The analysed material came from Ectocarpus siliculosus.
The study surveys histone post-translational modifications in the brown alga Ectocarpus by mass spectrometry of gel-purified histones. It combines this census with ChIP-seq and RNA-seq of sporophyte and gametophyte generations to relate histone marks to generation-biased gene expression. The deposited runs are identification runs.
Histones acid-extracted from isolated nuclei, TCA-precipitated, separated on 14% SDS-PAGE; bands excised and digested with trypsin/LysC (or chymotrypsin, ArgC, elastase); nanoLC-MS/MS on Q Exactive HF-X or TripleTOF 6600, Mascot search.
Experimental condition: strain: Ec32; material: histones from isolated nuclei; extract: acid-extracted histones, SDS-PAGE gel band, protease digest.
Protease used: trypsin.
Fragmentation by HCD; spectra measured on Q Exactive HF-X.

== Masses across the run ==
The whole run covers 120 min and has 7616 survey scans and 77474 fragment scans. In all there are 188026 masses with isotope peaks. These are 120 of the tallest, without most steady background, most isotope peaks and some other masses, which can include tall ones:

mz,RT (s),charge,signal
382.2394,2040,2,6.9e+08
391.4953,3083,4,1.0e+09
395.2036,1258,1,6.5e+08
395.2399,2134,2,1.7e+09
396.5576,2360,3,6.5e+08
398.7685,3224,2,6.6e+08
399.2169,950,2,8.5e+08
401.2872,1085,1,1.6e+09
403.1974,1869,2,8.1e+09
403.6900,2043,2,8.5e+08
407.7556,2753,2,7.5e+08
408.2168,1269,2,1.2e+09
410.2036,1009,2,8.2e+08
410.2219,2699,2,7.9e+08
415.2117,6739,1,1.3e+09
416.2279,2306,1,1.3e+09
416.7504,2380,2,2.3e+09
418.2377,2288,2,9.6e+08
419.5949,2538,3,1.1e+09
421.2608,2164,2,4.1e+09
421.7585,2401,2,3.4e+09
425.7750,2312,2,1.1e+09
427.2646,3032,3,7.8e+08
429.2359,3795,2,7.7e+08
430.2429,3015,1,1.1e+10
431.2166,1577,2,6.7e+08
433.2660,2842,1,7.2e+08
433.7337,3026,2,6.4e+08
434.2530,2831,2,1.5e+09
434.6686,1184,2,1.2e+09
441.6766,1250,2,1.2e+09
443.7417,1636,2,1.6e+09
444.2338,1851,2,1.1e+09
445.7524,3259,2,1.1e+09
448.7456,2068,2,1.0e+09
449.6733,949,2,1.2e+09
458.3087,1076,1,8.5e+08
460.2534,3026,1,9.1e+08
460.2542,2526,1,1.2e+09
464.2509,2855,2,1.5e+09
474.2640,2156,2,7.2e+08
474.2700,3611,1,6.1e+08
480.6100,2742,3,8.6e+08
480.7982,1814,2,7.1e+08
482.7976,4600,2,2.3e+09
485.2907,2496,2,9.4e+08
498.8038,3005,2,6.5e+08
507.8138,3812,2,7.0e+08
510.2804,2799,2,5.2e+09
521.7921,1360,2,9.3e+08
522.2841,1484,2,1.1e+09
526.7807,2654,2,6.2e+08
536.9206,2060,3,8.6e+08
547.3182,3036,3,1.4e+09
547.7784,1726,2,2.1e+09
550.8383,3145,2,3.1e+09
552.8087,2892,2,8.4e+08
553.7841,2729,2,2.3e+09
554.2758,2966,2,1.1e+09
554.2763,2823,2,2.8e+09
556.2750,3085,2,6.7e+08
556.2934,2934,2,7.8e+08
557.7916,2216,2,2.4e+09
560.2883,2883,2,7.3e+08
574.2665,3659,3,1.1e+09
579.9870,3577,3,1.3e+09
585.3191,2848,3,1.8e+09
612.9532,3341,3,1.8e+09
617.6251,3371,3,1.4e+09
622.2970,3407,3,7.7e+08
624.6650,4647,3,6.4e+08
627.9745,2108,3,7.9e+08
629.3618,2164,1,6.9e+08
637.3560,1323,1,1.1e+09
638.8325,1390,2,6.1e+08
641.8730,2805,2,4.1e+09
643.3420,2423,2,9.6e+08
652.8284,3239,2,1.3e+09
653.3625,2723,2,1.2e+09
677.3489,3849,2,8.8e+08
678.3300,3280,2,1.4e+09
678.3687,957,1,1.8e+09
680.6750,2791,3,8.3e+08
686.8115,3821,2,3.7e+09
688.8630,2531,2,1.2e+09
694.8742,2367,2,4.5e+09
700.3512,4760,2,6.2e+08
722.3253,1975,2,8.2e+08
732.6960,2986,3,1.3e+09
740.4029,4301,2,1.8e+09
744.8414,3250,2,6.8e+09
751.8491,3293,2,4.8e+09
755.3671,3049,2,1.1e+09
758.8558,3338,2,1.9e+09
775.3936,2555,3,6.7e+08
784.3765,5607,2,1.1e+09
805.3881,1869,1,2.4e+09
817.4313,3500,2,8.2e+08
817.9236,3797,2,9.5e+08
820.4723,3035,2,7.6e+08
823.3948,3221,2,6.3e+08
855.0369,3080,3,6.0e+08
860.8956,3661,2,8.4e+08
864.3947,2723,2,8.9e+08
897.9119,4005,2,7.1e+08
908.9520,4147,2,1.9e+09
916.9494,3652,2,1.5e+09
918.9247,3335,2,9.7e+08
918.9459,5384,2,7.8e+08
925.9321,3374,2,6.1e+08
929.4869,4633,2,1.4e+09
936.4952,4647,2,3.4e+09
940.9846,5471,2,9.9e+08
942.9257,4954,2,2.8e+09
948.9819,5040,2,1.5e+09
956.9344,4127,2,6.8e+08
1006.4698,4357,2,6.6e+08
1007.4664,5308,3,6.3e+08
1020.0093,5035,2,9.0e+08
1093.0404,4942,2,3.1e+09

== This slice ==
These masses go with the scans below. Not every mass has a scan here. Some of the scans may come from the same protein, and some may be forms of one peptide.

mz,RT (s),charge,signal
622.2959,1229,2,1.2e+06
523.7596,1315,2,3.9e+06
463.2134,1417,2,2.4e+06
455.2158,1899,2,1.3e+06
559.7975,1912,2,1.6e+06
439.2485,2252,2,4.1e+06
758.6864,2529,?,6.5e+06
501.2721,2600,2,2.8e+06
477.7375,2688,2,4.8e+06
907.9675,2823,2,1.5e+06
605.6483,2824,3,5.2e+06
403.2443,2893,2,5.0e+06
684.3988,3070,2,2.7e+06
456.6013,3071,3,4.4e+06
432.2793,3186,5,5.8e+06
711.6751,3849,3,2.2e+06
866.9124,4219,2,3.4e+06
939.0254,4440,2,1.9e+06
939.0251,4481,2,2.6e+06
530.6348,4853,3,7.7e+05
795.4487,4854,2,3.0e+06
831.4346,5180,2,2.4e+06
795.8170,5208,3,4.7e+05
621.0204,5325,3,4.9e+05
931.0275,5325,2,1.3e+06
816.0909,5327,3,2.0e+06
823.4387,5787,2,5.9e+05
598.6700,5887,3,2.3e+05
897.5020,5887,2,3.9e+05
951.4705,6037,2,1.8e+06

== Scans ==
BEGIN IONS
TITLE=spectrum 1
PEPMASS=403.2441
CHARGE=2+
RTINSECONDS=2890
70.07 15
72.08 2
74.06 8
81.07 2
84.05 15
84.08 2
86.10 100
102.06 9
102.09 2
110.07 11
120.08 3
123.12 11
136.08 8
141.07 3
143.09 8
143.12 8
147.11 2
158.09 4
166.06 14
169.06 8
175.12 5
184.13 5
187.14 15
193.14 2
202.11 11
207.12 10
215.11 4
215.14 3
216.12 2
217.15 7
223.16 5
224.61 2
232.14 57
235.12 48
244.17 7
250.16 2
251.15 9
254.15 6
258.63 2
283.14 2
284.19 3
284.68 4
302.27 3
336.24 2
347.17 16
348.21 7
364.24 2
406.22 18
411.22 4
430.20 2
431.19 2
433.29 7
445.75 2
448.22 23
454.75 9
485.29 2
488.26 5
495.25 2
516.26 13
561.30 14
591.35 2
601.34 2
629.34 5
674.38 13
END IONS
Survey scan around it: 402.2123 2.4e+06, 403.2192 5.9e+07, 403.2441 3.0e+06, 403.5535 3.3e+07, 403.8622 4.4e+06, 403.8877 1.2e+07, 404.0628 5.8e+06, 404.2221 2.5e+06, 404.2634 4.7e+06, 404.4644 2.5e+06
Fragment ions: 147.11 = y1 +K, 244.17 = y2 +P, 591.35 = y5 +VTF, 215.14 = b2 +TL, 74.06 = a1, 187.14 = a2, 70.07 = P immonium, 72.08 = V immonium, 84.08 = K-NH3 immonium, 86.10 = L/I immonium, 120.08 = F immonium
ID: TLVTFPK (fair, 75%)
Looks chimeric with: EGLPHLITDGR [z=3] - 175.12 = y1, 232.14 = y2, 347.17 = y3, 448.22 = y4, 561.30 = y5, 674.38 = y6

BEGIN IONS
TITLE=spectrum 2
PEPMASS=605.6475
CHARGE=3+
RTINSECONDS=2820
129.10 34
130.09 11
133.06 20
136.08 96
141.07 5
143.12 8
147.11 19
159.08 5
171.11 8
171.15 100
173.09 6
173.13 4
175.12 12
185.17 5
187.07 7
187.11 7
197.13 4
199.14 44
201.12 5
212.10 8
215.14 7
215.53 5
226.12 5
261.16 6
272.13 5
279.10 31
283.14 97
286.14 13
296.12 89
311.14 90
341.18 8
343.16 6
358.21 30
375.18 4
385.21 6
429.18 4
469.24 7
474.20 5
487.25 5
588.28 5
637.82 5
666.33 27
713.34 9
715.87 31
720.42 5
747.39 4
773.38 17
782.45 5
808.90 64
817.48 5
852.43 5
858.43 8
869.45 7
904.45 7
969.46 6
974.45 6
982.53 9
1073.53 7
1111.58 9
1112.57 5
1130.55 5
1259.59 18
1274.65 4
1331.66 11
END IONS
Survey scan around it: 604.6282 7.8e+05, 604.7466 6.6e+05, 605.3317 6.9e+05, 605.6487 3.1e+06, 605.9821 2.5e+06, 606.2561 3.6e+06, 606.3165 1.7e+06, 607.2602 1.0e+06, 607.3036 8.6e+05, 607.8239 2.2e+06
Fragment ions: 147.11 = y1 +K, 261.16 = y2 +N, 358.21 = y3 +P, 487.25 = y4 +E, 713.34 = y6 +PE, 869.45 = y7 +R, 982.53 = y8 +I, 1111.58 = y9 +E, 1274.65 = y10 +Y, 637.82 = y10++, 1331.66 = y11 +G, 666.33 = y11++, 715.87 = y12++ +V, 773.38 = y13++ +D, 808.90 = y14++ +A, 858.43 = y15++ +V, 199.14 = b2 +VV, 385.21 = b4 +AD, 129.10 = y1-H2O, 130.09 = y1-NH3, 341.18 = y3-NH3, 469.24 = y4-H2O, 852.43 = y7-NH3, 171.15 = a2, 143.12 = VA-CO internal, 159.08 = AD-CO internal, 171.11 = VA internal, 187.07 = AD internal, 212.10 = PN internal, 272.13 = DVG internal, 286.14 = VAD internal, 343.16 = ADVG internal, 136.08 = Y immonium
ID: VVADVGYEIRPEEPNK (firm, 99%)

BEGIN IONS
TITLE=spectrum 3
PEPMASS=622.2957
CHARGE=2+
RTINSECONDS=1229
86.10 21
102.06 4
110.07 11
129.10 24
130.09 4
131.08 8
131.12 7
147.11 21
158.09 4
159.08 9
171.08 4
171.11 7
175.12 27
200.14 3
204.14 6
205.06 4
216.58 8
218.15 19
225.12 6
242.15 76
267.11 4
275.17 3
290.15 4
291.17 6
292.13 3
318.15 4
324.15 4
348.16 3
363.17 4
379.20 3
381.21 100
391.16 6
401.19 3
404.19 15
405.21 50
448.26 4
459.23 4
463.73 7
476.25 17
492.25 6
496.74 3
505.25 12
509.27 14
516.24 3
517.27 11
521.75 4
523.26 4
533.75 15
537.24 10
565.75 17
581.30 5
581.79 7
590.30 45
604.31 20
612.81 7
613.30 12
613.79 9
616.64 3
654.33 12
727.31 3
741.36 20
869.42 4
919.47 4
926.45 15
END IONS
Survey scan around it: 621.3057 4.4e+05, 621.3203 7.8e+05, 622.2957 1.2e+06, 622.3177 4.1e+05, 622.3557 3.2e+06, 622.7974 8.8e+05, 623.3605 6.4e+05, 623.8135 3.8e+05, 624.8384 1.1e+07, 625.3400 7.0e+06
Fragment ions: 175.12 = y1 +R, 290.15 = y2 +D, 404.19 = y3 +N, 517.27 = y4 +I, 654.33 = y5 +H, 741.36 = y6 +S, 869.42 = y7 +Q, 926.45 = y8 +G, 463.73 = y8++, 537.24 = y9++ +M[Oxidation], 565.75 = y10++ +G, 171.11 = b2 +LG, 318.15 = b3 +M[Oxidation], 727.31 = b7, 158.09 = y1-NH3, 505.25 = y9-CH4SO++, 533.75 = y10-CH4SO++, 590.30 = parent-CH4SO++, 613.30 = parent-H2O++, 613.79 = parent-NH3++, 86.10 = L/I immonium, 110.07 = H immonium
ID: LGM[Oxidation]GQSHINDR (firm, 99%)

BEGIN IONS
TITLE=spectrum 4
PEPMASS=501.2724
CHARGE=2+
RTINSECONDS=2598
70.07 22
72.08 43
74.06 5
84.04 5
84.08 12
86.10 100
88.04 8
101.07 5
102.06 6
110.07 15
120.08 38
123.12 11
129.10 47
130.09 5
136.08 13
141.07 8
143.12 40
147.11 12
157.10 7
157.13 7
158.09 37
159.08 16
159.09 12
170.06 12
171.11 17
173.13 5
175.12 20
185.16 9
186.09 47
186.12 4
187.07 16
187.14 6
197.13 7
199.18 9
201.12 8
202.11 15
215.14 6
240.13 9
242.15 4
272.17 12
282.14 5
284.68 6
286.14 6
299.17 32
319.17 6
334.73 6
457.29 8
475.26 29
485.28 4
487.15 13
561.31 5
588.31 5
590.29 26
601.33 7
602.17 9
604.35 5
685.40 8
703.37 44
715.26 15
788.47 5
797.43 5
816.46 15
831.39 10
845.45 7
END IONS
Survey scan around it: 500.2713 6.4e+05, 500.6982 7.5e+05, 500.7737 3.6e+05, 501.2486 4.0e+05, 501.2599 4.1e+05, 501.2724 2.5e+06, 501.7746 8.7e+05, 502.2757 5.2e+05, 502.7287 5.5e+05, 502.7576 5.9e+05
Fragment ions: 175.12 = y1 +R, 319.17 = y3 +SG, 475.26 = y5 +GV, 590.29 = y6 +D, 703.37 = y7 +L, 816.46 = y8 +I, 186.09 = b2 +NA, 299.17 = b3 +I, 282.14 = b3-NH3, 158.09 = a2, 129.10 = GV-CO internal, 157.10 = GV internal, 286.14 = LDG internal, 72.08 = V immonium, 86.10 = L/I immonium, 88.04 = D immonium
ID: NAILDGVSGR (firm, 99%)

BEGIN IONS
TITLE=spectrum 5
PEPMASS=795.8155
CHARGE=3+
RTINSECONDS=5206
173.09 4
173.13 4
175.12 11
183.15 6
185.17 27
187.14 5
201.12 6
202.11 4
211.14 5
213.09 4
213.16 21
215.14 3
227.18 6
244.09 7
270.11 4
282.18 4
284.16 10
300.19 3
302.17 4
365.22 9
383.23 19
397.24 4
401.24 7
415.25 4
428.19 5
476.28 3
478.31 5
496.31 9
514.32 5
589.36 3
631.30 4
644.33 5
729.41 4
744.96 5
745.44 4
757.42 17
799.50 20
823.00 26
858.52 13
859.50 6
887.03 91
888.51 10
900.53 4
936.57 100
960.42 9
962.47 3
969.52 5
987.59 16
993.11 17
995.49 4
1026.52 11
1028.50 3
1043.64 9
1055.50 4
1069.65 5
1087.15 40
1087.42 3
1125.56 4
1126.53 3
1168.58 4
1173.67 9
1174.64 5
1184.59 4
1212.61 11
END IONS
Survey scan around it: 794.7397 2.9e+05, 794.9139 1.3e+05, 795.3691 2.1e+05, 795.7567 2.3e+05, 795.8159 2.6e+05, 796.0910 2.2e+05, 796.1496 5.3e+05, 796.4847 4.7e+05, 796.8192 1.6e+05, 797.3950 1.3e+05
Fragment ions: 175.12 = y1 +R, 744.96 = y14++, 823.00 = y16++ +GV, 858.52 = y17++ +A, 887.03 = y18++ +G, 936.57 = y19++ +V, 993.11 = y20++ +I, 1043.64 = y21++ +T, 1087.15 = y22++ +S, 213.16 = b2 +LV, 300.19 = b3 +S, 401.24 = b4 +T, 514.32 = b5 +I, 282.18 = b3-H2O, 383.23 = b4-H2O, 496.31 = b5-H2O, 185.17 = a2, 183.15 = PL-CO internal, 187.14 = TI-CO internal, 211.14 = PL internal, 215.14 = TI internal, 284.16 = STI-H2O internal, 302.17 = STI internal
ID: LVSTIVGAGVNLGPVRVPLPLTGR (good, 90%)

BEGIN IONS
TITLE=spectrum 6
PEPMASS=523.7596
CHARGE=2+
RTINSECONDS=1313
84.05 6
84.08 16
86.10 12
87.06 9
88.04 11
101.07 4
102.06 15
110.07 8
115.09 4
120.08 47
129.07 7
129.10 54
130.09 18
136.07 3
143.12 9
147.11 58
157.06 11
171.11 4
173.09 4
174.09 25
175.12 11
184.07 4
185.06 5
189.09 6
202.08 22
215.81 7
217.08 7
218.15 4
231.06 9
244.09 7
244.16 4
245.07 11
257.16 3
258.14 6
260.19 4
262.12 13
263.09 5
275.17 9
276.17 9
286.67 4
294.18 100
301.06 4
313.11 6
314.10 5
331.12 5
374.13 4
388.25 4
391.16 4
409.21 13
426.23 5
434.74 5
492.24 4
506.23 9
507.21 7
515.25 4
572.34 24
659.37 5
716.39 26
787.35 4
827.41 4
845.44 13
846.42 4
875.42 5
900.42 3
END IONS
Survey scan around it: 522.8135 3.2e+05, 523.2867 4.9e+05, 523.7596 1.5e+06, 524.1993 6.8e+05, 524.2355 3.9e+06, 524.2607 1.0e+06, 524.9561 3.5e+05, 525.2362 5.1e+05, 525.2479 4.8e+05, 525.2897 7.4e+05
Fragment ions: 147.11 = y1 +K, 275.17 = y2 +Q, 388.25 = y3 +L, 572.34 = y5 +PS, 286.67 = y5++, 659.37 = y6 +S, 716.39 = y7 +G, 845.44 = y8 +E, 202.08 = b2 +NS, 331.12 = b3 +E, 129.10 = y1-H2O, 130.09 = y1-NH3, 257.16 = y2-H2O, 258.14 = y2-NH3, 184.07 = b2-H2O, 185.06 = b2-NH3, 313.11 = b3-H2O, 314.10 = b3-NH3, 87.06 = a1, 174.09 = a2, 515.25 = parent-NH3++, 426.23 = PSLQ internal, 84.05 = E-H2O immonium, 84.08 = K-NH3 immonium, 86.10 = L/I immonium, 101.07 = Q immonium, 102.06 = E immonium
ID: NSEGSPSLQK (firm, 99%)

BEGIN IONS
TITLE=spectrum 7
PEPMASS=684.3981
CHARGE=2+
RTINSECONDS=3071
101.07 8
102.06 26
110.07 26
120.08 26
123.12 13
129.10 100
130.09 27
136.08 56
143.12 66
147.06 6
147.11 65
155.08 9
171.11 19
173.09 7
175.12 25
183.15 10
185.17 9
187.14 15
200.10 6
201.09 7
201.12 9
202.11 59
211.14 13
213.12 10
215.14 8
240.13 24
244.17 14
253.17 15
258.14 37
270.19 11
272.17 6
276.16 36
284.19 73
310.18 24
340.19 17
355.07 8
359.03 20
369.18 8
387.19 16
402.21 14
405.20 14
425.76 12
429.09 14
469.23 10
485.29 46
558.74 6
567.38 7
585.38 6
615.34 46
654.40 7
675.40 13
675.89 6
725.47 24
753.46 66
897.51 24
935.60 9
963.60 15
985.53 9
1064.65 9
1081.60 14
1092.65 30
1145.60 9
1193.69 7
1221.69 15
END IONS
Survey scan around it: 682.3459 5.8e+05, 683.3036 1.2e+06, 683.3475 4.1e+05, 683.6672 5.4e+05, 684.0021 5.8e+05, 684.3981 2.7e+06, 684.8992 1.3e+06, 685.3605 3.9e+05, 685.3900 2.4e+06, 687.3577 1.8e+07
Fragment ions: 147.11 = y1 +K, 276.16 = y2 +E, 405.20 = y3 +E, 615.34 = y5 +PL, 985.53 = y9, 270.19 = b2 +LR, 654.40 = b6, 753.46 = b7 +V, 425.76 = b8++ +P, 963.60 = b9 +L, 1092.65 = b10 +E, 1221.69 = b11 +E, 129.10 = y1-H2O, 130.09 = y1-NH3, 258.14 = y2-H2O, 387.19 = y3-H2O, 253.17 = b2-NH3, 725.47 = a7, 935.60 = a9, 1064.65 = a10, 1193.69 = a11, 675.40 = parent-H2O++, 675.89 = parent-NH3++, 340.19 = PLE internal, 469.23 = PLEE internal, 102.06 = E immonium
ID: LRLPSSVPLEEK (firm, 99%)

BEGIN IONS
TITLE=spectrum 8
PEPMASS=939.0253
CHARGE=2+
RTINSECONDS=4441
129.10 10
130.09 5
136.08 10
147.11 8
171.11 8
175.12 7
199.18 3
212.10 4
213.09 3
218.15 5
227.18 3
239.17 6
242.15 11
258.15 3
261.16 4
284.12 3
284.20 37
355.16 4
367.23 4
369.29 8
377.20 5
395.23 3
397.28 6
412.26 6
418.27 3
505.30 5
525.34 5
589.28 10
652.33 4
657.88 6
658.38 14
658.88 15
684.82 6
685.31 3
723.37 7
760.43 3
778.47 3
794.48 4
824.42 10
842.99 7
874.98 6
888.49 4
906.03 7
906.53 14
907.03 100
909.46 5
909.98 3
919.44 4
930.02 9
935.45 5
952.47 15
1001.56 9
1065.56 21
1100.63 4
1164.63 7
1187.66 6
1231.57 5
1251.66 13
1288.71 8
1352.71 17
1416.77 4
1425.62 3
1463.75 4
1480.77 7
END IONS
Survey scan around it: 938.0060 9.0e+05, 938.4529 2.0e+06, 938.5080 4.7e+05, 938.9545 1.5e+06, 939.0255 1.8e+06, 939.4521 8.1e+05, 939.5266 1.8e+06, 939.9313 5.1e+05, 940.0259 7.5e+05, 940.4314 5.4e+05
Fragment ions: 147.11 = y1 +K, 218.15 = y2 +A, 418.27 = y4 +TV, 505.30 = y5 +S, 652.33 = y6 +M[Oxidation], 723.37 = y7 +A, 824.42 = y8 +T, 952.47 = y9 +Q, 1065.56 = y10 +I, 1164.63 = y11 +V, 1251.66 = y12 +S, 1352.71 = y13 +T, 1480.77 = y14 +Q, 171.11 = b2 +IG, 284.20 = b3 +L, 397.28 = b4 +L, 525.34 = b5 +Q, 129.10 = y1-H2O, 130.09 = y1-NH3, 935.45 = y9-NH3, 1001.56 = y10-CH4SO, 1100.63 = y11-CH4SO, 1187.66 = y12-CH4SO, 1288.71 = y13-CH4SO, 1416.77 = y14-CH4SO, 1463.75 = y14-NH3, 794.48 = b8-H2O, 369.29 = a4, 907.03 = parent-CH4SO++, 930.02 = parent-H2O++
ID: IGLLQTSVIQTAM[Oxidation]STVAK (firm, 99%)

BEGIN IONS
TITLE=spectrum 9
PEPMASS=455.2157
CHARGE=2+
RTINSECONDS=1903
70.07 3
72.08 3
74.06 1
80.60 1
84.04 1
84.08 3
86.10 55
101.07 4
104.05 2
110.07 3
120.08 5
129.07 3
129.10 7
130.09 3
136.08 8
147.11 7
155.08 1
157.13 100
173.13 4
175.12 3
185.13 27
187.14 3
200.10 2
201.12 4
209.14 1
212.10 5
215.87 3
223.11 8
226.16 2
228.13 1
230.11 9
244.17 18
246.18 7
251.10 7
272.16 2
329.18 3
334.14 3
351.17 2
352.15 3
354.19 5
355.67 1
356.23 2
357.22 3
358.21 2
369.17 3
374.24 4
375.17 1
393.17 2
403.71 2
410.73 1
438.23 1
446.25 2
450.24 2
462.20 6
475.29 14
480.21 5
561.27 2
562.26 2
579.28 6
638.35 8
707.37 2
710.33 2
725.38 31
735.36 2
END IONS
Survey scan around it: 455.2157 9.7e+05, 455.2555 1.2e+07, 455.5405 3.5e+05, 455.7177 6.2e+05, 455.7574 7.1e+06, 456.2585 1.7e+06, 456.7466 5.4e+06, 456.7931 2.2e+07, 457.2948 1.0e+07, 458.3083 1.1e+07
Fragment ions: 175.12 = y1 +R, 450.24 = y3 +QF, 579.28 = y4 +E, 710.33 = y5 +M, 355.67 = y5++, 129.07 = b2 +AG, 200.10 = b3 +A, 561.27 = y4-H2O, 562.26 = y4-NH3, 101.07 = a2, 84.04 = E-H2O immonium, 104.05 = M immonium, 120.08 = F immonium
ID: AGAMEQFR (good, 90%)

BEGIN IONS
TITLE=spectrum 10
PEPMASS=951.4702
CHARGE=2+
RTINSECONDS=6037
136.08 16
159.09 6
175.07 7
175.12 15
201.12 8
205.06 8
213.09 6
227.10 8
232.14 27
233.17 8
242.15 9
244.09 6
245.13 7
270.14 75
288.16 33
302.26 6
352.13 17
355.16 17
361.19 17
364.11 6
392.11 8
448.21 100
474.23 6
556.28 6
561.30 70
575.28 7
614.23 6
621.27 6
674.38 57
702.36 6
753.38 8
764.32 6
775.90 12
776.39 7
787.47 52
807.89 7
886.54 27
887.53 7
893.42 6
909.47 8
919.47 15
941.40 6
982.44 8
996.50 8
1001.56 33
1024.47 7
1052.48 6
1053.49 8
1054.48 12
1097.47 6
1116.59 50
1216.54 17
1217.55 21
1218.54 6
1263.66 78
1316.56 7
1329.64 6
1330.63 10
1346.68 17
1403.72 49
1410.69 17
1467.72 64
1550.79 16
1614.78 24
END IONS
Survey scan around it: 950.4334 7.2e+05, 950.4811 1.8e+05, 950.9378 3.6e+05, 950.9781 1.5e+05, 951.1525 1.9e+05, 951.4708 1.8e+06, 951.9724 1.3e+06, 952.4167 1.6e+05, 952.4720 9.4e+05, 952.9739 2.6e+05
Fragment ions: 175.12 = y1 +R, 232.14 = y2 +G, 361.19 = y3 +E, 448.21 = y4 +S, 561.30 = y5 +L, 674.38 = y6 +L, 787.47 = y7 +L, 886.54 = y8 +V, 1001.56 = y9 +D, 1116.59 = y10 +D, 1263.66 = y11 +F, 1410.69 = y12 +M[Oxidation], 1467.72 = y13 +G, 1614.78 = y14 +F, 807.89 = y14++, 175.07 = b2 +SS, 288.16 = b3 +I, 1403.72 = y13-CH4SO, 1550.79 = y14-CH4SO, 270.14 = b3-H2O, 474.23 = b5-H2O, 621.27 = b6-H2O, 919.47 = parent-CH4SO++, 201.12 = SI internal, 205.06 = GM[Oxidation] internal, 352.13 = FGM[Oxidation] internal
ID: SSIFGM[Oxidation]FDDVLLLSEGR (firm, 99%)

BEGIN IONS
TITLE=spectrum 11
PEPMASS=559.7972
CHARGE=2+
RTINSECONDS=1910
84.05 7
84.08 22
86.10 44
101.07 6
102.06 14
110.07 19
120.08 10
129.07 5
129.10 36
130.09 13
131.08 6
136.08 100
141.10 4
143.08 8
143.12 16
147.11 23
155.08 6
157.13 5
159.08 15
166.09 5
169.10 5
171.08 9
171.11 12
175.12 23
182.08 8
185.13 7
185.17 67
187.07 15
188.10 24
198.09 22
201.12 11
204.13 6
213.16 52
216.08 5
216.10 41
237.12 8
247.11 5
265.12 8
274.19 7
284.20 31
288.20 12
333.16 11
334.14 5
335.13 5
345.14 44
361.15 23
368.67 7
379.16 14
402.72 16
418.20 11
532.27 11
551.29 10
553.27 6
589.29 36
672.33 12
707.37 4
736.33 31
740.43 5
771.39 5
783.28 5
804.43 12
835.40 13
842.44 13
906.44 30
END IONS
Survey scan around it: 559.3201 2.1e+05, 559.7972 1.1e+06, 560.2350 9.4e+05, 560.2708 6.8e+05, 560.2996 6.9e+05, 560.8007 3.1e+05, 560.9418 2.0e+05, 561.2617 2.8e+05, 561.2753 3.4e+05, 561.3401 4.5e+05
Fragment ions: 147.11 = y1 +K, 204.13 = y2 +G, 532.27 = y6, 589.29 = y7 +G, 736.33 = y8 +M[Oxidation], 368.67 = y8++, 835.40 = y9 +V, 418.20 = y9++, 906.44 = y10 +A, 213.16 = b2 +VL, 284.20 = b3 +A, 129.10 = y1-H2O, 130.09 = y1-NH3, 672.33 = y8-CH4SO, 842.44 = y10-CH4SO, 185.17 = a2, 551.29 = parent-NH3++, 84.08 = K-NH3 immonium, 86.10 = L/I immonium
ID: VLAVM[Oxidation]GPSGSGK (firm, 99%)

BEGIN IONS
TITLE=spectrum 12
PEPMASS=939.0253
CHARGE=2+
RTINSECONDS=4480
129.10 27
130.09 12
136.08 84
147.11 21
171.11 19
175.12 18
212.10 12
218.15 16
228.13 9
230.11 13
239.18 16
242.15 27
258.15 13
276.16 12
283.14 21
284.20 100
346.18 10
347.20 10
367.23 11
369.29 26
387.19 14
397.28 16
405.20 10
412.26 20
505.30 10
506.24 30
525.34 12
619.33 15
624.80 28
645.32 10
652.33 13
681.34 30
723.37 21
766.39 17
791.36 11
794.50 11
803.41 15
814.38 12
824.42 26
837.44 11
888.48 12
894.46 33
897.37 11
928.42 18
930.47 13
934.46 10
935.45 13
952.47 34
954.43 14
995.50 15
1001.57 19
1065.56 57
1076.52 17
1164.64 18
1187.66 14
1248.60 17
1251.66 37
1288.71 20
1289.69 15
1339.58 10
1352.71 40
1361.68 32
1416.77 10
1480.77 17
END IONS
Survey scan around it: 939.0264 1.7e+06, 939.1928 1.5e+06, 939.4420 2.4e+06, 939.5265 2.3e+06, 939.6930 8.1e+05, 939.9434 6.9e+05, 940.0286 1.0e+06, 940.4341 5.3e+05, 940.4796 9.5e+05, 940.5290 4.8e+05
Same precursor as scan 8. Recurring here: that scan's y6, y7, y8, y9, y10, y12, y13 and y14.
Fragment ions: 147.11 = y1 +K, 218.15 = y2 +A, 505.30 = y5 +STV, 652.33 = y6 +M[Oxidation], 723.37 = y7 +A, 824.42 = y8 +T, 952.47 = y9 +Q, 1065.56 = y10 +I, 1251.66 = y12 +SV, 1352.71 = y13 +T, 1480.77 = y14 +Q, 171.11 = b2 +IG, 284.20 = b3 +L, 397.28 = b4 +L, 525.34 = b5 +Q, 129.10 = y1-H2O, 130.09 = y1-NH3, 888.48 = y9-CH4SO, 935.45 = y9-NH3, 1001.57 = y10-CH4SO, 1187.66 = y12-CH4SO, 1288.71 = y13-CH4SO, 1416.77 = y14-CH4SO, 369.29 = a4
ID: IGLLQTSVIQTAM[Oxidation]STVAK (firm, 99%)

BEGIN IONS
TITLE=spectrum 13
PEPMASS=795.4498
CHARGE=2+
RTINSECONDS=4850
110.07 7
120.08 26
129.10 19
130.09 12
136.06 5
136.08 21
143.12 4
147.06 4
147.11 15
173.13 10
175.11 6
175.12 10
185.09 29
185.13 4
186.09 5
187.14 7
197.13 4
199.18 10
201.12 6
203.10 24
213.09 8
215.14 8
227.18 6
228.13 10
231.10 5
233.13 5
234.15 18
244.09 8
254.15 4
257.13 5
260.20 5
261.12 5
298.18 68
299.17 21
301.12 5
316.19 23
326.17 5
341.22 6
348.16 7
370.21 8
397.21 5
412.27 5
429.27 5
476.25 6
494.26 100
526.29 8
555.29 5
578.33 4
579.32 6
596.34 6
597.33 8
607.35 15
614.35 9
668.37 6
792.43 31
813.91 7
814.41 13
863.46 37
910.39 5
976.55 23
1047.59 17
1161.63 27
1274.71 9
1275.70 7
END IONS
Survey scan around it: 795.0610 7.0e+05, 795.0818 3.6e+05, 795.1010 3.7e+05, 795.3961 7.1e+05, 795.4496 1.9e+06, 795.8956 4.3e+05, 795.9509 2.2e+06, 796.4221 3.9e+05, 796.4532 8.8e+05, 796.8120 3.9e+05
Fragment ions: 147.11 = y1 +K, 234.15 = y2 +S, 397.21 = y3 +Y, 494.26 = y4 +P, 607.35 = y5 +L, 792.43 = y7 +GQ, 863.46 = y8 +A, 976.55 = y9 +L, 1047.59 = y10 +A, 1161.63 = y11 +N, 1274.71 = y12 +L, 203.10 = b2 +TT, 316.19 = b3 +L, 429.27 = b4 +L, 614.35 = b6 +NA, 129.10 = y1-H2O, 130.09 = y1-NH3, 476.25 = y4-H2O, 185.09 = b2-H2O, 298.18 = b3-H2O, 526.29 = b5-NH3, 596.34 = b6-H2O, 597.33 = b6-NH3, 175.11 = a2, 185.13 = AL internal, 186.09 = NA internal, 187.14 = TL-CO internal, 197.13 = TL-H2O internal, 199.18 = LL-CO internal, 215.14 = TL internal, 227.18 = LL internal, 228.13 = LN internal, 233.13 = PY-CO internal, 257.13 = AGQ internal, 261.12 = PY internal, 299.17 = LNA internal, 341.22 = LLN internal, 348.16 = PYS internal, 370.21 = NALA internal, 136.08 = Y immonium
ID: TTLLNALAGQLPYSK (firm, 99%)

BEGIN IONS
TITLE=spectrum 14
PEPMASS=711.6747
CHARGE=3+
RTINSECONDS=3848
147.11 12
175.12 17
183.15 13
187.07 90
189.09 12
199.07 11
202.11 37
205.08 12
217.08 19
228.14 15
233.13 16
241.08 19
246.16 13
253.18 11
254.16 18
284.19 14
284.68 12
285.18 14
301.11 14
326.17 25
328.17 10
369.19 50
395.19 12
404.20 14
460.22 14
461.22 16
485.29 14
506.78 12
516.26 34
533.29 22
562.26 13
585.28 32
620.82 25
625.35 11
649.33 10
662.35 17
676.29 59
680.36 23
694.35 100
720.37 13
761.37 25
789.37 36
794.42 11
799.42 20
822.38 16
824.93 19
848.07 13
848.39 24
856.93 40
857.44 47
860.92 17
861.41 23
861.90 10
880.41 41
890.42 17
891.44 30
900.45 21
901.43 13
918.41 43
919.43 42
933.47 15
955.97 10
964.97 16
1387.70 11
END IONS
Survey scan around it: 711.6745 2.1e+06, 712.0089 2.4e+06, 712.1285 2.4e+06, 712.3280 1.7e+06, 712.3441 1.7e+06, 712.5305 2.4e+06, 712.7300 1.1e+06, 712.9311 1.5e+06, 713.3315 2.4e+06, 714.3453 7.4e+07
Fragment ions: 205.08 = y2 +EG, 228.14 = b3 +GGL, 625.35 = b6 +FLH, 620.82 = b12++, 1387.70 = b13 +F, 694.35 = b13++, 799.42 = b15++ +PL, 856.93 = b16++ +D, 900.45 = b17++ +S, 964.97 = b18++ +E, 187.07 = y2-H2O, 891.44 = b17-H2O++, 955.97 = b18-H2O++, 326.17 = PLD internal, 460.22 = PGSAF internal, 857.44 = b16++ iso1
ID: GGLFLHM[Oxidation]RPGSAFPLDSEEG (good, 90%)

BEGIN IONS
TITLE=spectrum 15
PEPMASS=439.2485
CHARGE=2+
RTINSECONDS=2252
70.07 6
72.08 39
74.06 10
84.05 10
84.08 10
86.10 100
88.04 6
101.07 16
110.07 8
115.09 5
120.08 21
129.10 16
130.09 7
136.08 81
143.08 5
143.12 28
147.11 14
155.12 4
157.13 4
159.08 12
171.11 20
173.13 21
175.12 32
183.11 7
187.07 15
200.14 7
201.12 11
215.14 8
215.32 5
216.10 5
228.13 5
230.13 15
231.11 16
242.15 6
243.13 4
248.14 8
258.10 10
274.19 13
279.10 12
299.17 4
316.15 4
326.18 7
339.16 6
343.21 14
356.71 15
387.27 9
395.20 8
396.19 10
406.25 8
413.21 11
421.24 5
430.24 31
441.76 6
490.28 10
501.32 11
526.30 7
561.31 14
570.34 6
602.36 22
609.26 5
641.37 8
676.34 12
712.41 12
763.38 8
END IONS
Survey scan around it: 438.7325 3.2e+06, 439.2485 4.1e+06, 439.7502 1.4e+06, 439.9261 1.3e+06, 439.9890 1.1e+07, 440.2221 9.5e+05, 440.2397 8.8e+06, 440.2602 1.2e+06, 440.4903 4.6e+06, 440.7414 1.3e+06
Fragment ions: 175.12 = y1 +R, 274.19 = y2 +V, 387.27 = y3 +I, 501.32 = y4 +N, 602.36 = y5 +T, 101.07 = a1, 248.14 = a2, 430.24 = parent-H2O++, 72.08 = V immonium, 74.06 = T immonium, 84.05 = Q-NH3 immonium, 86.10 = L/I immonium, 120.08 = F immonium
ID: QFTNIVR (fair, 80%)
Looks chimeric with: LSDAFPAR [z=2] - 201.12 = b2, 316.15 = b3, 343.21 = y3, 490.28 = y4, 561.31 = y5, 676.34 = y6, 763.38 = y7

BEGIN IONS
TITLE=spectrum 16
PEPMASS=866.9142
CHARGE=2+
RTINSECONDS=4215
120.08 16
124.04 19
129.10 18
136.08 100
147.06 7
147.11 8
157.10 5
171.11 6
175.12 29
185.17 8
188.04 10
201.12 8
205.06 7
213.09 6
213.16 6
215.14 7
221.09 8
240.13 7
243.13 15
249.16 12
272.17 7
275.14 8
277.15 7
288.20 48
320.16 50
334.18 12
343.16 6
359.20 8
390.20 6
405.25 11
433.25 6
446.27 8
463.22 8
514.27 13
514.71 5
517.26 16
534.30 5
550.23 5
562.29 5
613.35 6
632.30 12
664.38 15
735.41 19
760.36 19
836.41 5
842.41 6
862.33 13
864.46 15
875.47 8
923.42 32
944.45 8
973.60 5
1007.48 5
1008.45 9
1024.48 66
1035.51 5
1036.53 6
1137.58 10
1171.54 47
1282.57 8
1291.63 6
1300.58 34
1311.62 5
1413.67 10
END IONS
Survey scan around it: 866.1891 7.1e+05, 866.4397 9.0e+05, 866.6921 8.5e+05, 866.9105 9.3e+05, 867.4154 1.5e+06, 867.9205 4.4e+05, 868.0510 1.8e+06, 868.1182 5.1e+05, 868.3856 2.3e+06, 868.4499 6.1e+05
Fragment ions: 175.12 = y1 +R, 288.20 = y2 +I, 632.30 = y5 +DND, 760.36 = y6 +Q, 923.42 = y7 +Y, 1024.48 = y8 +T, 1171.54 = y9 +F, 1300.58 = y10 +E, 1413.67 = y11 +L, 157.10 = b2 +VG, 320.16 = b3 +Y, 433.25 = b4 +L, 562.29 = b5 +E, 1282.57 = y10-H2O, 129.10 = a2, 405.25 = a4, 215.14 = LE-CO internal, 221.09 = GY internal, 243.13 = LE internal, 249.16 = YL-CO internal, 277.15 = YL internal, 334.18 = GYL internal, 343.16 = NDI internal, 390.20 = LEF internal, 463.22 = GYLE internal, 120.08 = F immonium, 136.08 = Y immonium
ID: VGYLEFTYQDNDIR (firm, 99%)

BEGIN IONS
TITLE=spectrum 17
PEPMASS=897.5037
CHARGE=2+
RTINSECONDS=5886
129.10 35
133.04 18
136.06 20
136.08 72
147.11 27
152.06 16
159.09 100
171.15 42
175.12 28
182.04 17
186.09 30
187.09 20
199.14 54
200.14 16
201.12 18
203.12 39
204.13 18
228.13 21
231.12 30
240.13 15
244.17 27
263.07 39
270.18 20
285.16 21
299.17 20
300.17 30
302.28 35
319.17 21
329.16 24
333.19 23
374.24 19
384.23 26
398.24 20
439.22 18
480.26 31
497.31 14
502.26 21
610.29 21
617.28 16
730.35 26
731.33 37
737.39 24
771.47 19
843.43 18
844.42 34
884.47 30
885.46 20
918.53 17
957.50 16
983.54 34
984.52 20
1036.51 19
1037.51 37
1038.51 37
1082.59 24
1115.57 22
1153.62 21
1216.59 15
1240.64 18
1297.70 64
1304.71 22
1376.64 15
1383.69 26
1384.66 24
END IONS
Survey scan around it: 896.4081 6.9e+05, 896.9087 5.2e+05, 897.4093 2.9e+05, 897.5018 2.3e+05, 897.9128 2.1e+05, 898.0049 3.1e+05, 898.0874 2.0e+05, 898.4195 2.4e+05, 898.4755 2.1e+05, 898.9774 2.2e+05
Fragment ions: 147.11 = y1 +K, 333.19 = y2 +W, 480.26 = y3 +F, 737.39 = y6 +GSI, 884.47 = y7 +F, 983.54 = y8 +V, 1082.59 = y9 +V, 1153.62 = y10 +A, 1297.70 = y12 +GS, 199.14 = b2 +VV, 270.18 = b3 +A, 384.23 = b4 +N, 497.31 = b5 +L, 129.10 = y1-H2O, 171.15 = a2, 285.16 = VAN internal, 299.17 = ANL internal, 398.24 = VANL internal, 159.09 = W immonium
ID: VVANLGSAVVFGSIFWK (firm, 99%)

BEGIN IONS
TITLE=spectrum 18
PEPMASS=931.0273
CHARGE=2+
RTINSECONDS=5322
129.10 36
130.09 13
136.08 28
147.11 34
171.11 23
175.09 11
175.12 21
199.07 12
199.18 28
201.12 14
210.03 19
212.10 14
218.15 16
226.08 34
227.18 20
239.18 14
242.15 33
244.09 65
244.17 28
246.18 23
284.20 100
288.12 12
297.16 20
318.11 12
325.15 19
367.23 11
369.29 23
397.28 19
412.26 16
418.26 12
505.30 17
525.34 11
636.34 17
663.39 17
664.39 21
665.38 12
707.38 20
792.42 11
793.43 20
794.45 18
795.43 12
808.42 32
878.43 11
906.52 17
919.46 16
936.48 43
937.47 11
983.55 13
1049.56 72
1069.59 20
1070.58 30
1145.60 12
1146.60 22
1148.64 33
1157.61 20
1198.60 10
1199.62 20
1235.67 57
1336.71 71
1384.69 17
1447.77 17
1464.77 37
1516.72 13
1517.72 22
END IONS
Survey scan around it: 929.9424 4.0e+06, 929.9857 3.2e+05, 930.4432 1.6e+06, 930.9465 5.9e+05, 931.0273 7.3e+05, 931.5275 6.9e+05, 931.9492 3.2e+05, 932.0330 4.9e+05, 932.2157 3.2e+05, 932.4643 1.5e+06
Relative to scan 8, this peptide measures about 16.00 Da lighter. Recurring here: scan 8's b2, b3, b4, b5, y1, y2, y4 and y5. Shifted by that mass: scan 8's y6 to 636.34, y7 to 707.38, y8 to 808.42, y9 to 936.48, y10 to 1049.56.
Fragment ions: 147.11 = y1 +K, 218.15 = y2 +A, 418.26 = y4 +TV, 505.30 = y5 +S, 636.34 = y6 +M, 707.38 = y7 +A, 808.42 = y8 +T, 936.48 = y9 +Q, 1049.56 = y10 +I, 1148.64 = y11 +V, 1235.67 = y12 +S, 1336.71 = y13 +T, 1464.77 = y14 +Q, 171.11 = b2 +IG, 284.20 = b3 +L, 397.28 = b4 +L, 525.34 = b5 +Q, 129.10 = y1-H2O, 130.09 = y1-NH3, 201.12 = y2-NH3, 919.46 = y9-NH3, 369.29 = a4, 199.18 = LL-CO internal, 227.18 = LL internal, 242.15 = LQ internal, 412.26 = GLLQ internal
ID: IGLLQTSVIQTAMSTVAK (firm, 99%)

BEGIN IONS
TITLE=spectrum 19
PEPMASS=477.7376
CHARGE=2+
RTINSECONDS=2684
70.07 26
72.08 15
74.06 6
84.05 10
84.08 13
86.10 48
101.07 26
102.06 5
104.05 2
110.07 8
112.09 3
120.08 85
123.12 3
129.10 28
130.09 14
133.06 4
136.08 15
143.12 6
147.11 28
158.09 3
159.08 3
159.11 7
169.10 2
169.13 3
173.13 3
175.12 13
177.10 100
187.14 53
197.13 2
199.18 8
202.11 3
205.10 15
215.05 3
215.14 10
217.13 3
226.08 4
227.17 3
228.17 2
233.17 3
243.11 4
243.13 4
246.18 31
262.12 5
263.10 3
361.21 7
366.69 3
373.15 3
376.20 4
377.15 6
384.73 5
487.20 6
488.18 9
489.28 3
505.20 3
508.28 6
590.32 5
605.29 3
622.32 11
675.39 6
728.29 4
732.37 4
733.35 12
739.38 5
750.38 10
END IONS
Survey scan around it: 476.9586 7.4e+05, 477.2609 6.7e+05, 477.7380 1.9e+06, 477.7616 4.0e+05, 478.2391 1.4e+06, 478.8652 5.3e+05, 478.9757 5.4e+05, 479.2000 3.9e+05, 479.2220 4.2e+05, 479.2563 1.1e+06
Fragment ions: 147.11 = y1 +K, 246.18 = y2 +V, 361.21 = y3 +D, 508.28 = y4 +F, 622.32 = y5 +N, 750.38 = y6 +Q, 205.10 = b2 +GF, 129.10 = y1-H2O, 130.09 = y1-NH3, 228.17 = y2-H2O, 605.29 = y5-NH3, 732.37 = y6-H2O, 733.35 = y6-NH3, 366.69 = y6-H2O++, 177.10 = a2, 262.12 = NF internal, 263.10 = FD internal, 377.15 = NFD internal, 72.08 = V immonium, 84.05 = Q-NH3 immonium, 84.08 = K-NH3 immonium, 101.07 = Q immonium, 120.08 = F immonium
ID: GFQNFDVK (firm, 99%)

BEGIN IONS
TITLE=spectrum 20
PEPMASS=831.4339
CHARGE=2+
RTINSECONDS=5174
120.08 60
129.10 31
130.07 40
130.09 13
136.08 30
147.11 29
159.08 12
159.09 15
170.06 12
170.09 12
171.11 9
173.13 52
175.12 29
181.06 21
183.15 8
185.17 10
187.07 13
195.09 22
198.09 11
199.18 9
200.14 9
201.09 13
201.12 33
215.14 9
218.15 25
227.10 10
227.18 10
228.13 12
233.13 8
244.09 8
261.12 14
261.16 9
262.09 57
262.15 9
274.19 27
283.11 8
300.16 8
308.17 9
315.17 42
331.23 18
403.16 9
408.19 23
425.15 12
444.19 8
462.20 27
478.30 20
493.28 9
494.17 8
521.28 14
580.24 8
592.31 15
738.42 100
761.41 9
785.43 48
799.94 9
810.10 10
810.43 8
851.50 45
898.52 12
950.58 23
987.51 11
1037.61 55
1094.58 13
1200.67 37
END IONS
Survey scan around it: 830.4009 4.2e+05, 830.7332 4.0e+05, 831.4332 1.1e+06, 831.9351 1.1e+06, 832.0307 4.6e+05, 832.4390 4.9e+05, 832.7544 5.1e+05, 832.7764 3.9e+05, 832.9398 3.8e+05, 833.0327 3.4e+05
Fragment ions: 147.11 = y1 +K, 218.15 = y2 +A, 331.23 = y3 +L, 478.30 = y4 +F, 738.42 = y6 +PY, 851.50 = y7 +L, 950.58 = y8 +V, 1037.61 = y9 +S, 1200.67 = y10 +Y, 201.12 = b2 +SL, 315.17 = b3 +N, 462.20 = b4 +M[Oxidation], 129.10 = y1-H2O, 130.09 = y1-NH3, 200.14 = y2-H2O, 444.19 = b4-H2O, 173.13 = a2, 228.13 = LN internal, 233.13 = PY-CO internal, 261.12 = PY internal, 261.16 = FL internal, 262.09 = NM[Oxidation] internal, 408.19 = PYF internal, 425.15 = NM[Oxidation]Y internal, 592.31 = PYFLA internal, 120.08 = F immonium, 136.08 = Y immonium
ID: SLNM[Oxidation]YSVLPYFLAK (firm, 99%)

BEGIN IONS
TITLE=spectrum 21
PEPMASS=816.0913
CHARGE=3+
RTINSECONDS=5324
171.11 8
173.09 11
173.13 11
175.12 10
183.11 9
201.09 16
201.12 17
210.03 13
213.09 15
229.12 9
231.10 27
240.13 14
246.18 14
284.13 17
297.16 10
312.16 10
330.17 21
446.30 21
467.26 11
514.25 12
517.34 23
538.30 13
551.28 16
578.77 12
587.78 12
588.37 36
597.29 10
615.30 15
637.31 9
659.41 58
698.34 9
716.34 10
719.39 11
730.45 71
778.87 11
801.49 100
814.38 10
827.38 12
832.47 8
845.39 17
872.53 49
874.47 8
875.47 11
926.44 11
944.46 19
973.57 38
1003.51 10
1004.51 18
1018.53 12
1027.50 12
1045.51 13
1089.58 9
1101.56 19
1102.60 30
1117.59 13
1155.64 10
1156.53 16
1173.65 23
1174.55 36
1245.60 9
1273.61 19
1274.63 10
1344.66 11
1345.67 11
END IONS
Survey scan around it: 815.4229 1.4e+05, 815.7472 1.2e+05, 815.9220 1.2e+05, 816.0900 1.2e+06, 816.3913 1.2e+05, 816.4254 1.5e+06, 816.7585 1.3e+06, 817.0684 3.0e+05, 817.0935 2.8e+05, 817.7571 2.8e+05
Fragment ions: 246.18 = y2 +VK, 173.13 = y3++ +V, 446.30 = y4 +T, 517.34 = y5 +A, 588.37 = y6 +A, 659.41 = y7 +A, 730.45 = y8 +A, 801.49 = y9 +A, 872.53 = y10 +A, 973.57 = y11 +T, 1102.60 = y12 +E, 1173.65 = y13 +A, 615.30 = b5, 716.34 = b6 +T, 845.39 = b7 +E, 944.46 = b8 +V, 1045.51 = b9 +T, 1174.55 = b10 +E, 587.78 = b10++, 1273.61 = b11 +V, 637.31 = b11++, 1344.66 = b12 +A, 1155.64 = y13-H2O, 240.13 = b2-H2O, 597.29 = b5-H2O, 698.34 = b6-H2O, 827.38 = b7-H2O, 926.44 = b8-H2O, 1027.50 = b9-H2O, 514.25 = b9-H2O++, 1156.53 = b10-H2O, 578.77 = b10-H2O++, 778.87 = b14-H2O++, 814.38 = b15-H2O++, 171.11 = VA internal, 173.09 = TA internal, 183.11 = VT-H2O internal, 201.09 = AE internal, 201.12 = VT internal, 213.09 = TE-H2O internal, 229.12 = EV internal, 231.10 = TE internal, 312.16 = EVT-H2O internal, 330.17 = EVT internal
ID: EKEEVTEVTEVAETAAAAAATVVK (firm, 99%)

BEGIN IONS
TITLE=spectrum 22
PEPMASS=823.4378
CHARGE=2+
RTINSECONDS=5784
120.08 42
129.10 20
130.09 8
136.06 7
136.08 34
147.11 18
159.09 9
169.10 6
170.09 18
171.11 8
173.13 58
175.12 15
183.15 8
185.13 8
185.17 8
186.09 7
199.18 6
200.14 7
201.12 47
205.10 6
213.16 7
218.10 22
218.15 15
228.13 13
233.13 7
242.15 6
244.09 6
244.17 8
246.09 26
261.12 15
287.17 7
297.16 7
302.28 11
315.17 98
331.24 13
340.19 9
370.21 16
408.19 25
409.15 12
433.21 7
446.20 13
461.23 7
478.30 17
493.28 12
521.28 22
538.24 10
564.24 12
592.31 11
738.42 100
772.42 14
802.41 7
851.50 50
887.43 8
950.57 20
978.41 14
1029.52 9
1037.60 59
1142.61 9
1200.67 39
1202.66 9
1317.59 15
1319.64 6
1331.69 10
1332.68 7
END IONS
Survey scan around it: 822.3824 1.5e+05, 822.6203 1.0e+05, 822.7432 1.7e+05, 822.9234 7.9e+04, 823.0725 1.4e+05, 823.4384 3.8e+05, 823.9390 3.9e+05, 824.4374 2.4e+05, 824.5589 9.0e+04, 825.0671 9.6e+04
Relative to scan 20, the neutral mass is about 15.99 Da lighter. The peaks in common include that scan's y2, y3, y4, y6, y7, y8, y9 and y10.
Fragment ions: 147.11 = y1 +K, 218.15 = y2 +A, 331.24 = y3 +L, 478.30 = y4 +F, 738.42 = y6 +PY, 851.50 = y7 +L, 950.57 = y8 +V, 1037.60 = y9 +S, 1200.67 = y10 +Y, 201.12 = b2 +SL, 315.17 = b3 +N, 129.10 = y1-H2O, 130.09 = y1-NH3, 200.14 = y2-H2O, 297.16 = b3-H2O, 173.13 = a2, 287.17 = a3, 185.13 = LA internal, 185.17 = VL-CO internal, 213.16 = VL internal, 218.10 = NM-CO internal, 228.13 = LN internal, 233.13 = PY-CO internal, 246.09 = NM internal, 261.12 = PY internal, 408.19 = PYF internal, 521.28 = LPYF internal, 592.31 = PYFLA internal, 120.08 = F immonium, 136.08 = Y immonium
ID: SLNMYSVLPYFLAK (firm, 99%)

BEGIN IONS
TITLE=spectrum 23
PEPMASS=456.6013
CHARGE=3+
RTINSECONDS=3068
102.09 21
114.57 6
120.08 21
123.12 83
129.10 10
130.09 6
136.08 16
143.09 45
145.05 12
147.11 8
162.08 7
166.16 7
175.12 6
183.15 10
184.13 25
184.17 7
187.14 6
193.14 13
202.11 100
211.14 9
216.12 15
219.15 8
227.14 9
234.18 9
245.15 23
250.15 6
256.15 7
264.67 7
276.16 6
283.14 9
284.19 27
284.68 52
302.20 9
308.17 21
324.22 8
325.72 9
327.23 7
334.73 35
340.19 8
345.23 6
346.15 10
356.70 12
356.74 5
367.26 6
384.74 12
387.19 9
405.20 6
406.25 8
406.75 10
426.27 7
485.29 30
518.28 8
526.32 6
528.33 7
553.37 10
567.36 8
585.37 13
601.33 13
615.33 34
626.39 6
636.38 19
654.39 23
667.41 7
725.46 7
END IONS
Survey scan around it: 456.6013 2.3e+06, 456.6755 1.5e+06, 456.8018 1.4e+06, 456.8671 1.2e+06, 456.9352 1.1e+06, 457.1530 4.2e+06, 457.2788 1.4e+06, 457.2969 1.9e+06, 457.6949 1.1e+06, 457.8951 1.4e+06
Same neutral mass as scan 7, in a different charge state and at about the same time. Recurring here: that scan's b6, y1, y2, y3 and y5.
Fragment ions: 147.11 = y1 +K, 276.16 = y2 +E, 405.20 = y3 +E, 518.28 = y4 +L, 615.33 = y5 +P, 308.17 = y5++, 567.36 = b5, 284.19 = b5++, 654.39 = b6 +S, 129.10 = y1-H2O, 130.09 = y1-NH3, 387.19 = y3-H2O, 636.38 = b6-H2O, 626.39 = a6
ID: LRLPSSVPLEEK (firm, 99%)

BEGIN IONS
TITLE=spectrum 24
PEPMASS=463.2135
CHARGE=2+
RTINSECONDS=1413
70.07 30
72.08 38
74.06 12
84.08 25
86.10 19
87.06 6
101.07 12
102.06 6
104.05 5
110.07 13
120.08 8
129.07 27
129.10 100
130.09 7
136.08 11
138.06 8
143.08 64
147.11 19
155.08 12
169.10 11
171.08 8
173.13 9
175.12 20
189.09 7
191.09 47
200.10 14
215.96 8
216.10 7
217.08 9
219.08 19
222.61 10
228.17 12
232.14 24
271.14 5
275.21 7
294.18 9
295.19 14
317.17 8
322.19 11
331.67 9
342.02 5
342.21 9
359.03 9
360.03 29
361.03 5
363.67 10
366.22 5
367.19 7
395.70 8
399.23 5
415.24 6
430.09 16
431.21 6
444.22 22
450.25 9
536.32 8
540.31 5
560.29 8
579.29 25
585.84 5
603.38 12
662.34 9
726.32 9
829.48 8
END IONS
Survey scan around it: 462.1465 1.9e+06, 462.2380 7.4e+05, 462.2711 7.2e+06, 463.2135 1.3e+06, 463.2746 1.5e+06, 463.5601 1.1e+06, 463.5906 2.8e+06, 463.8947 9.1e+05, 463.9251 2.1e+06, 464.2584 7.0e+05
Against scan 9, this peptide measures about 16.00 Da heavier. The peaks in common include scan 9's b2, b3, y1, y3 and y4. Moved by the same mass, divided by the ion's charge: that scan's y5 to 726.32, y5++ to 363.67.
Fragment ions: 175.12 = y1 +R, 322.19 = y2 +F, 450.25 = y3 +Q, 579.29 = y4 +E, 726.32 = y5 +M[Oxidation], 363.67 = y5++, 129.07 = b2 +AG, 200.10 = b3 +A, 331.67 = y5-CH4SO++, 101.07 = a2, 431.21 = parent-CH4SO++, 102.06 = E immonium, 104.05 = M immonium, 120.08 = F immonium
ID: AGAM[Oxidation]EQFR (firm, 99%)

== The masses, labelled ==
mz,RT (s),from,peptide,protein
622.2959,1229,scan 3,LGM[Oxidation]GQSHINDR,White-brown-complex ABC transporter family (Partial) (D8LKI7)
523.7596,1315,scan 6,NSEGSPSLQK,Plastid lipid-associated protein/fibrillin conserved domain-containing protein (D8LJM8)
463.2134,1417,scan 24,AGAM[Oxidation]EQFR,White-brown-complex ABC transporter family (Partial) (D8LKI7)
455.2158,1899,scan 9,AGAMEQFR,White-brown-complex ABC transporter family (Partial) (D8LKI7)
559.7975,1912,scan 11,VLAVM[Oxidation]GPSGSGK,White-brown-complex ABC transporter family (Partial) (D8LKI7)
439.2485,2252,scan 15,QFTNIVR (uncertain),"Plastid lipid-associated protein/fibrillin conserved domain-containing protein (D8LJM8), if the peptide is right"
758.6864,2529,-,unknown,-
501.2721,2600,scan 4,NAILDGVSGR,White-brown-complex ABC transporter family (Partial) (D8LKI7)
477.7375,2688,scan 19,GFQNFDVK,Plastid lipid-associated protein/fibrillin conserved domain-containing protein (D8LJM8)
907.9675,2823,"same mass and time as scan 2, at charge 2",VVADVGYEIRPEEPNK,Plastid lipid-associated protein/fibrillin conserved domain-containing protein (D8LJM8)
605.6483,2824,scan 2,VVADVGYEIRPEEPNK,Plastid lipid-associated protein/fibrillin conserved domain-containing protein (D8LJM8)
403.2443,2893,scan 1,TLVTFPK (uncertain),"White-brown-complex ABC transporter family (Partial) (D8LKI7), if the peptide is right"
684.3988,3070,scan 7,LRLPSSVPLEEK,White-brown-complex ABC transporter family (Partial) (D8LKI7)
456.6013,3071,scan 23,LRLPSSVPLEEK,White-brown-complex ABC transporter family (Partial) (D8LKI7)
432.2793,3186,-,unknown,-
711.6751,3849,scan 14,GGLFLHM[Oxidation]RPGSAFPLDSEEG,Plastid lipid-associated protein/fibrillin conserved domain-containing protein (D8LJM8)
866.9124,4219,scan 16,VGYLEFTYQDNDIR,Plastid lipid-associated protein/fibrillin conserved domain-containing protein (D8LJM8)
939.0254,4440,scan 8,IGLLQTSVIQTAM[Oxidation]STVAK,White-brown-complex ABC transporter family (Partial) (D8LKI7)
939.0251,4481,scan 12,IGLLQTSVIQTAM[Oxidation]STVAK,White-brown-complex ABC transporter family (Partial) (D8LKI7)
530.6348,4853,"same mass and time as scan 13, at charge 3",TTLLNALAGQLPYSK,White-brown-complex ABC transporter family (Partial) (D8LKI7)
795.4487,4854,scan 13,TTLLNALAGQLPYSK,White-brown-complex ABC transporter family (Partial) (D8LKI7)
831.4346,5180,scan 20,SLNM[Oxidation]YSVLPYFLAK,White-brown-complex ABC transporter family (Partial) (D8LKI7)
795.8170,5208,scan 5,LVSTIVGAGVNLGPVRVPLPLTGR,Plastid lipid-associated protein/fibrillin conserved domain-containing protein (D8LJM8)
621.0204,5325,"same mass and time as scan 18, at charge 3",IGLLQTSVIQTAMSTVAK,White-brown-complex ABC transporter family (Partial) (D8LKI7)
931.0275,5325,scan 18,IGLLQTSVIQTAMSTVAK,White-brown-complex ABC transporter family (Partial) (D8LKI7)
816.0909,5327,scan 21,EKEEVTEVTEVAETAAAAAATVVK,White-brown-complex ABC transporter family (Partial) (D8LKI7)
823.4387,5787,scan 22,SLNMYSVLPYFLAK,White-brown-complex ABC transporter family (Partial) (D8LKI7)
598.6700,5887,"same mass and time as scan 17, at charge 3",VVANLGSAVVFGSIFWK,White-brown-complex ABC transporter family (Partial) (D8LKI7)
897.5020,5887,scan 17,VVANLGSAVVFGSIFWK,White-brown-complex ABC transporter family (Partial) (D8LKI7)
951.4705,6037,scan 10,SSIFGM[Oxidation]FDDVLLLSEGR,White-brown-complex ABC transporter family (Partial) (D8LKI7)

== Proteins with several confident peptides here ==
- Scans 2, 5, 6, 14, 16 and 19: 6 peptides of Plastid lipid-associated protein/fibrillin conserved domain-containing protein (Esi_0026_0121, D8LJM8). These scans cover residues 139-148, 155-162, 179-232 and 239-258 of its 258 residues. Scan 15 may belong here too.
- Scans 3, 4, 7, 8, 9, 10, 11, 12, 13, 17, 18, 20, 21, 22, 23 and 24: 11 peptides of White-brown-complex ABC transporter family (Partial) (Esi_0030_0093, D8LKI7). These scans cover residues 43-52, 58-84, 130-141, 231-247, 360-383, 434-441, 462-507 and 524-537 of its 665 residues. Scan 1 may belong here too.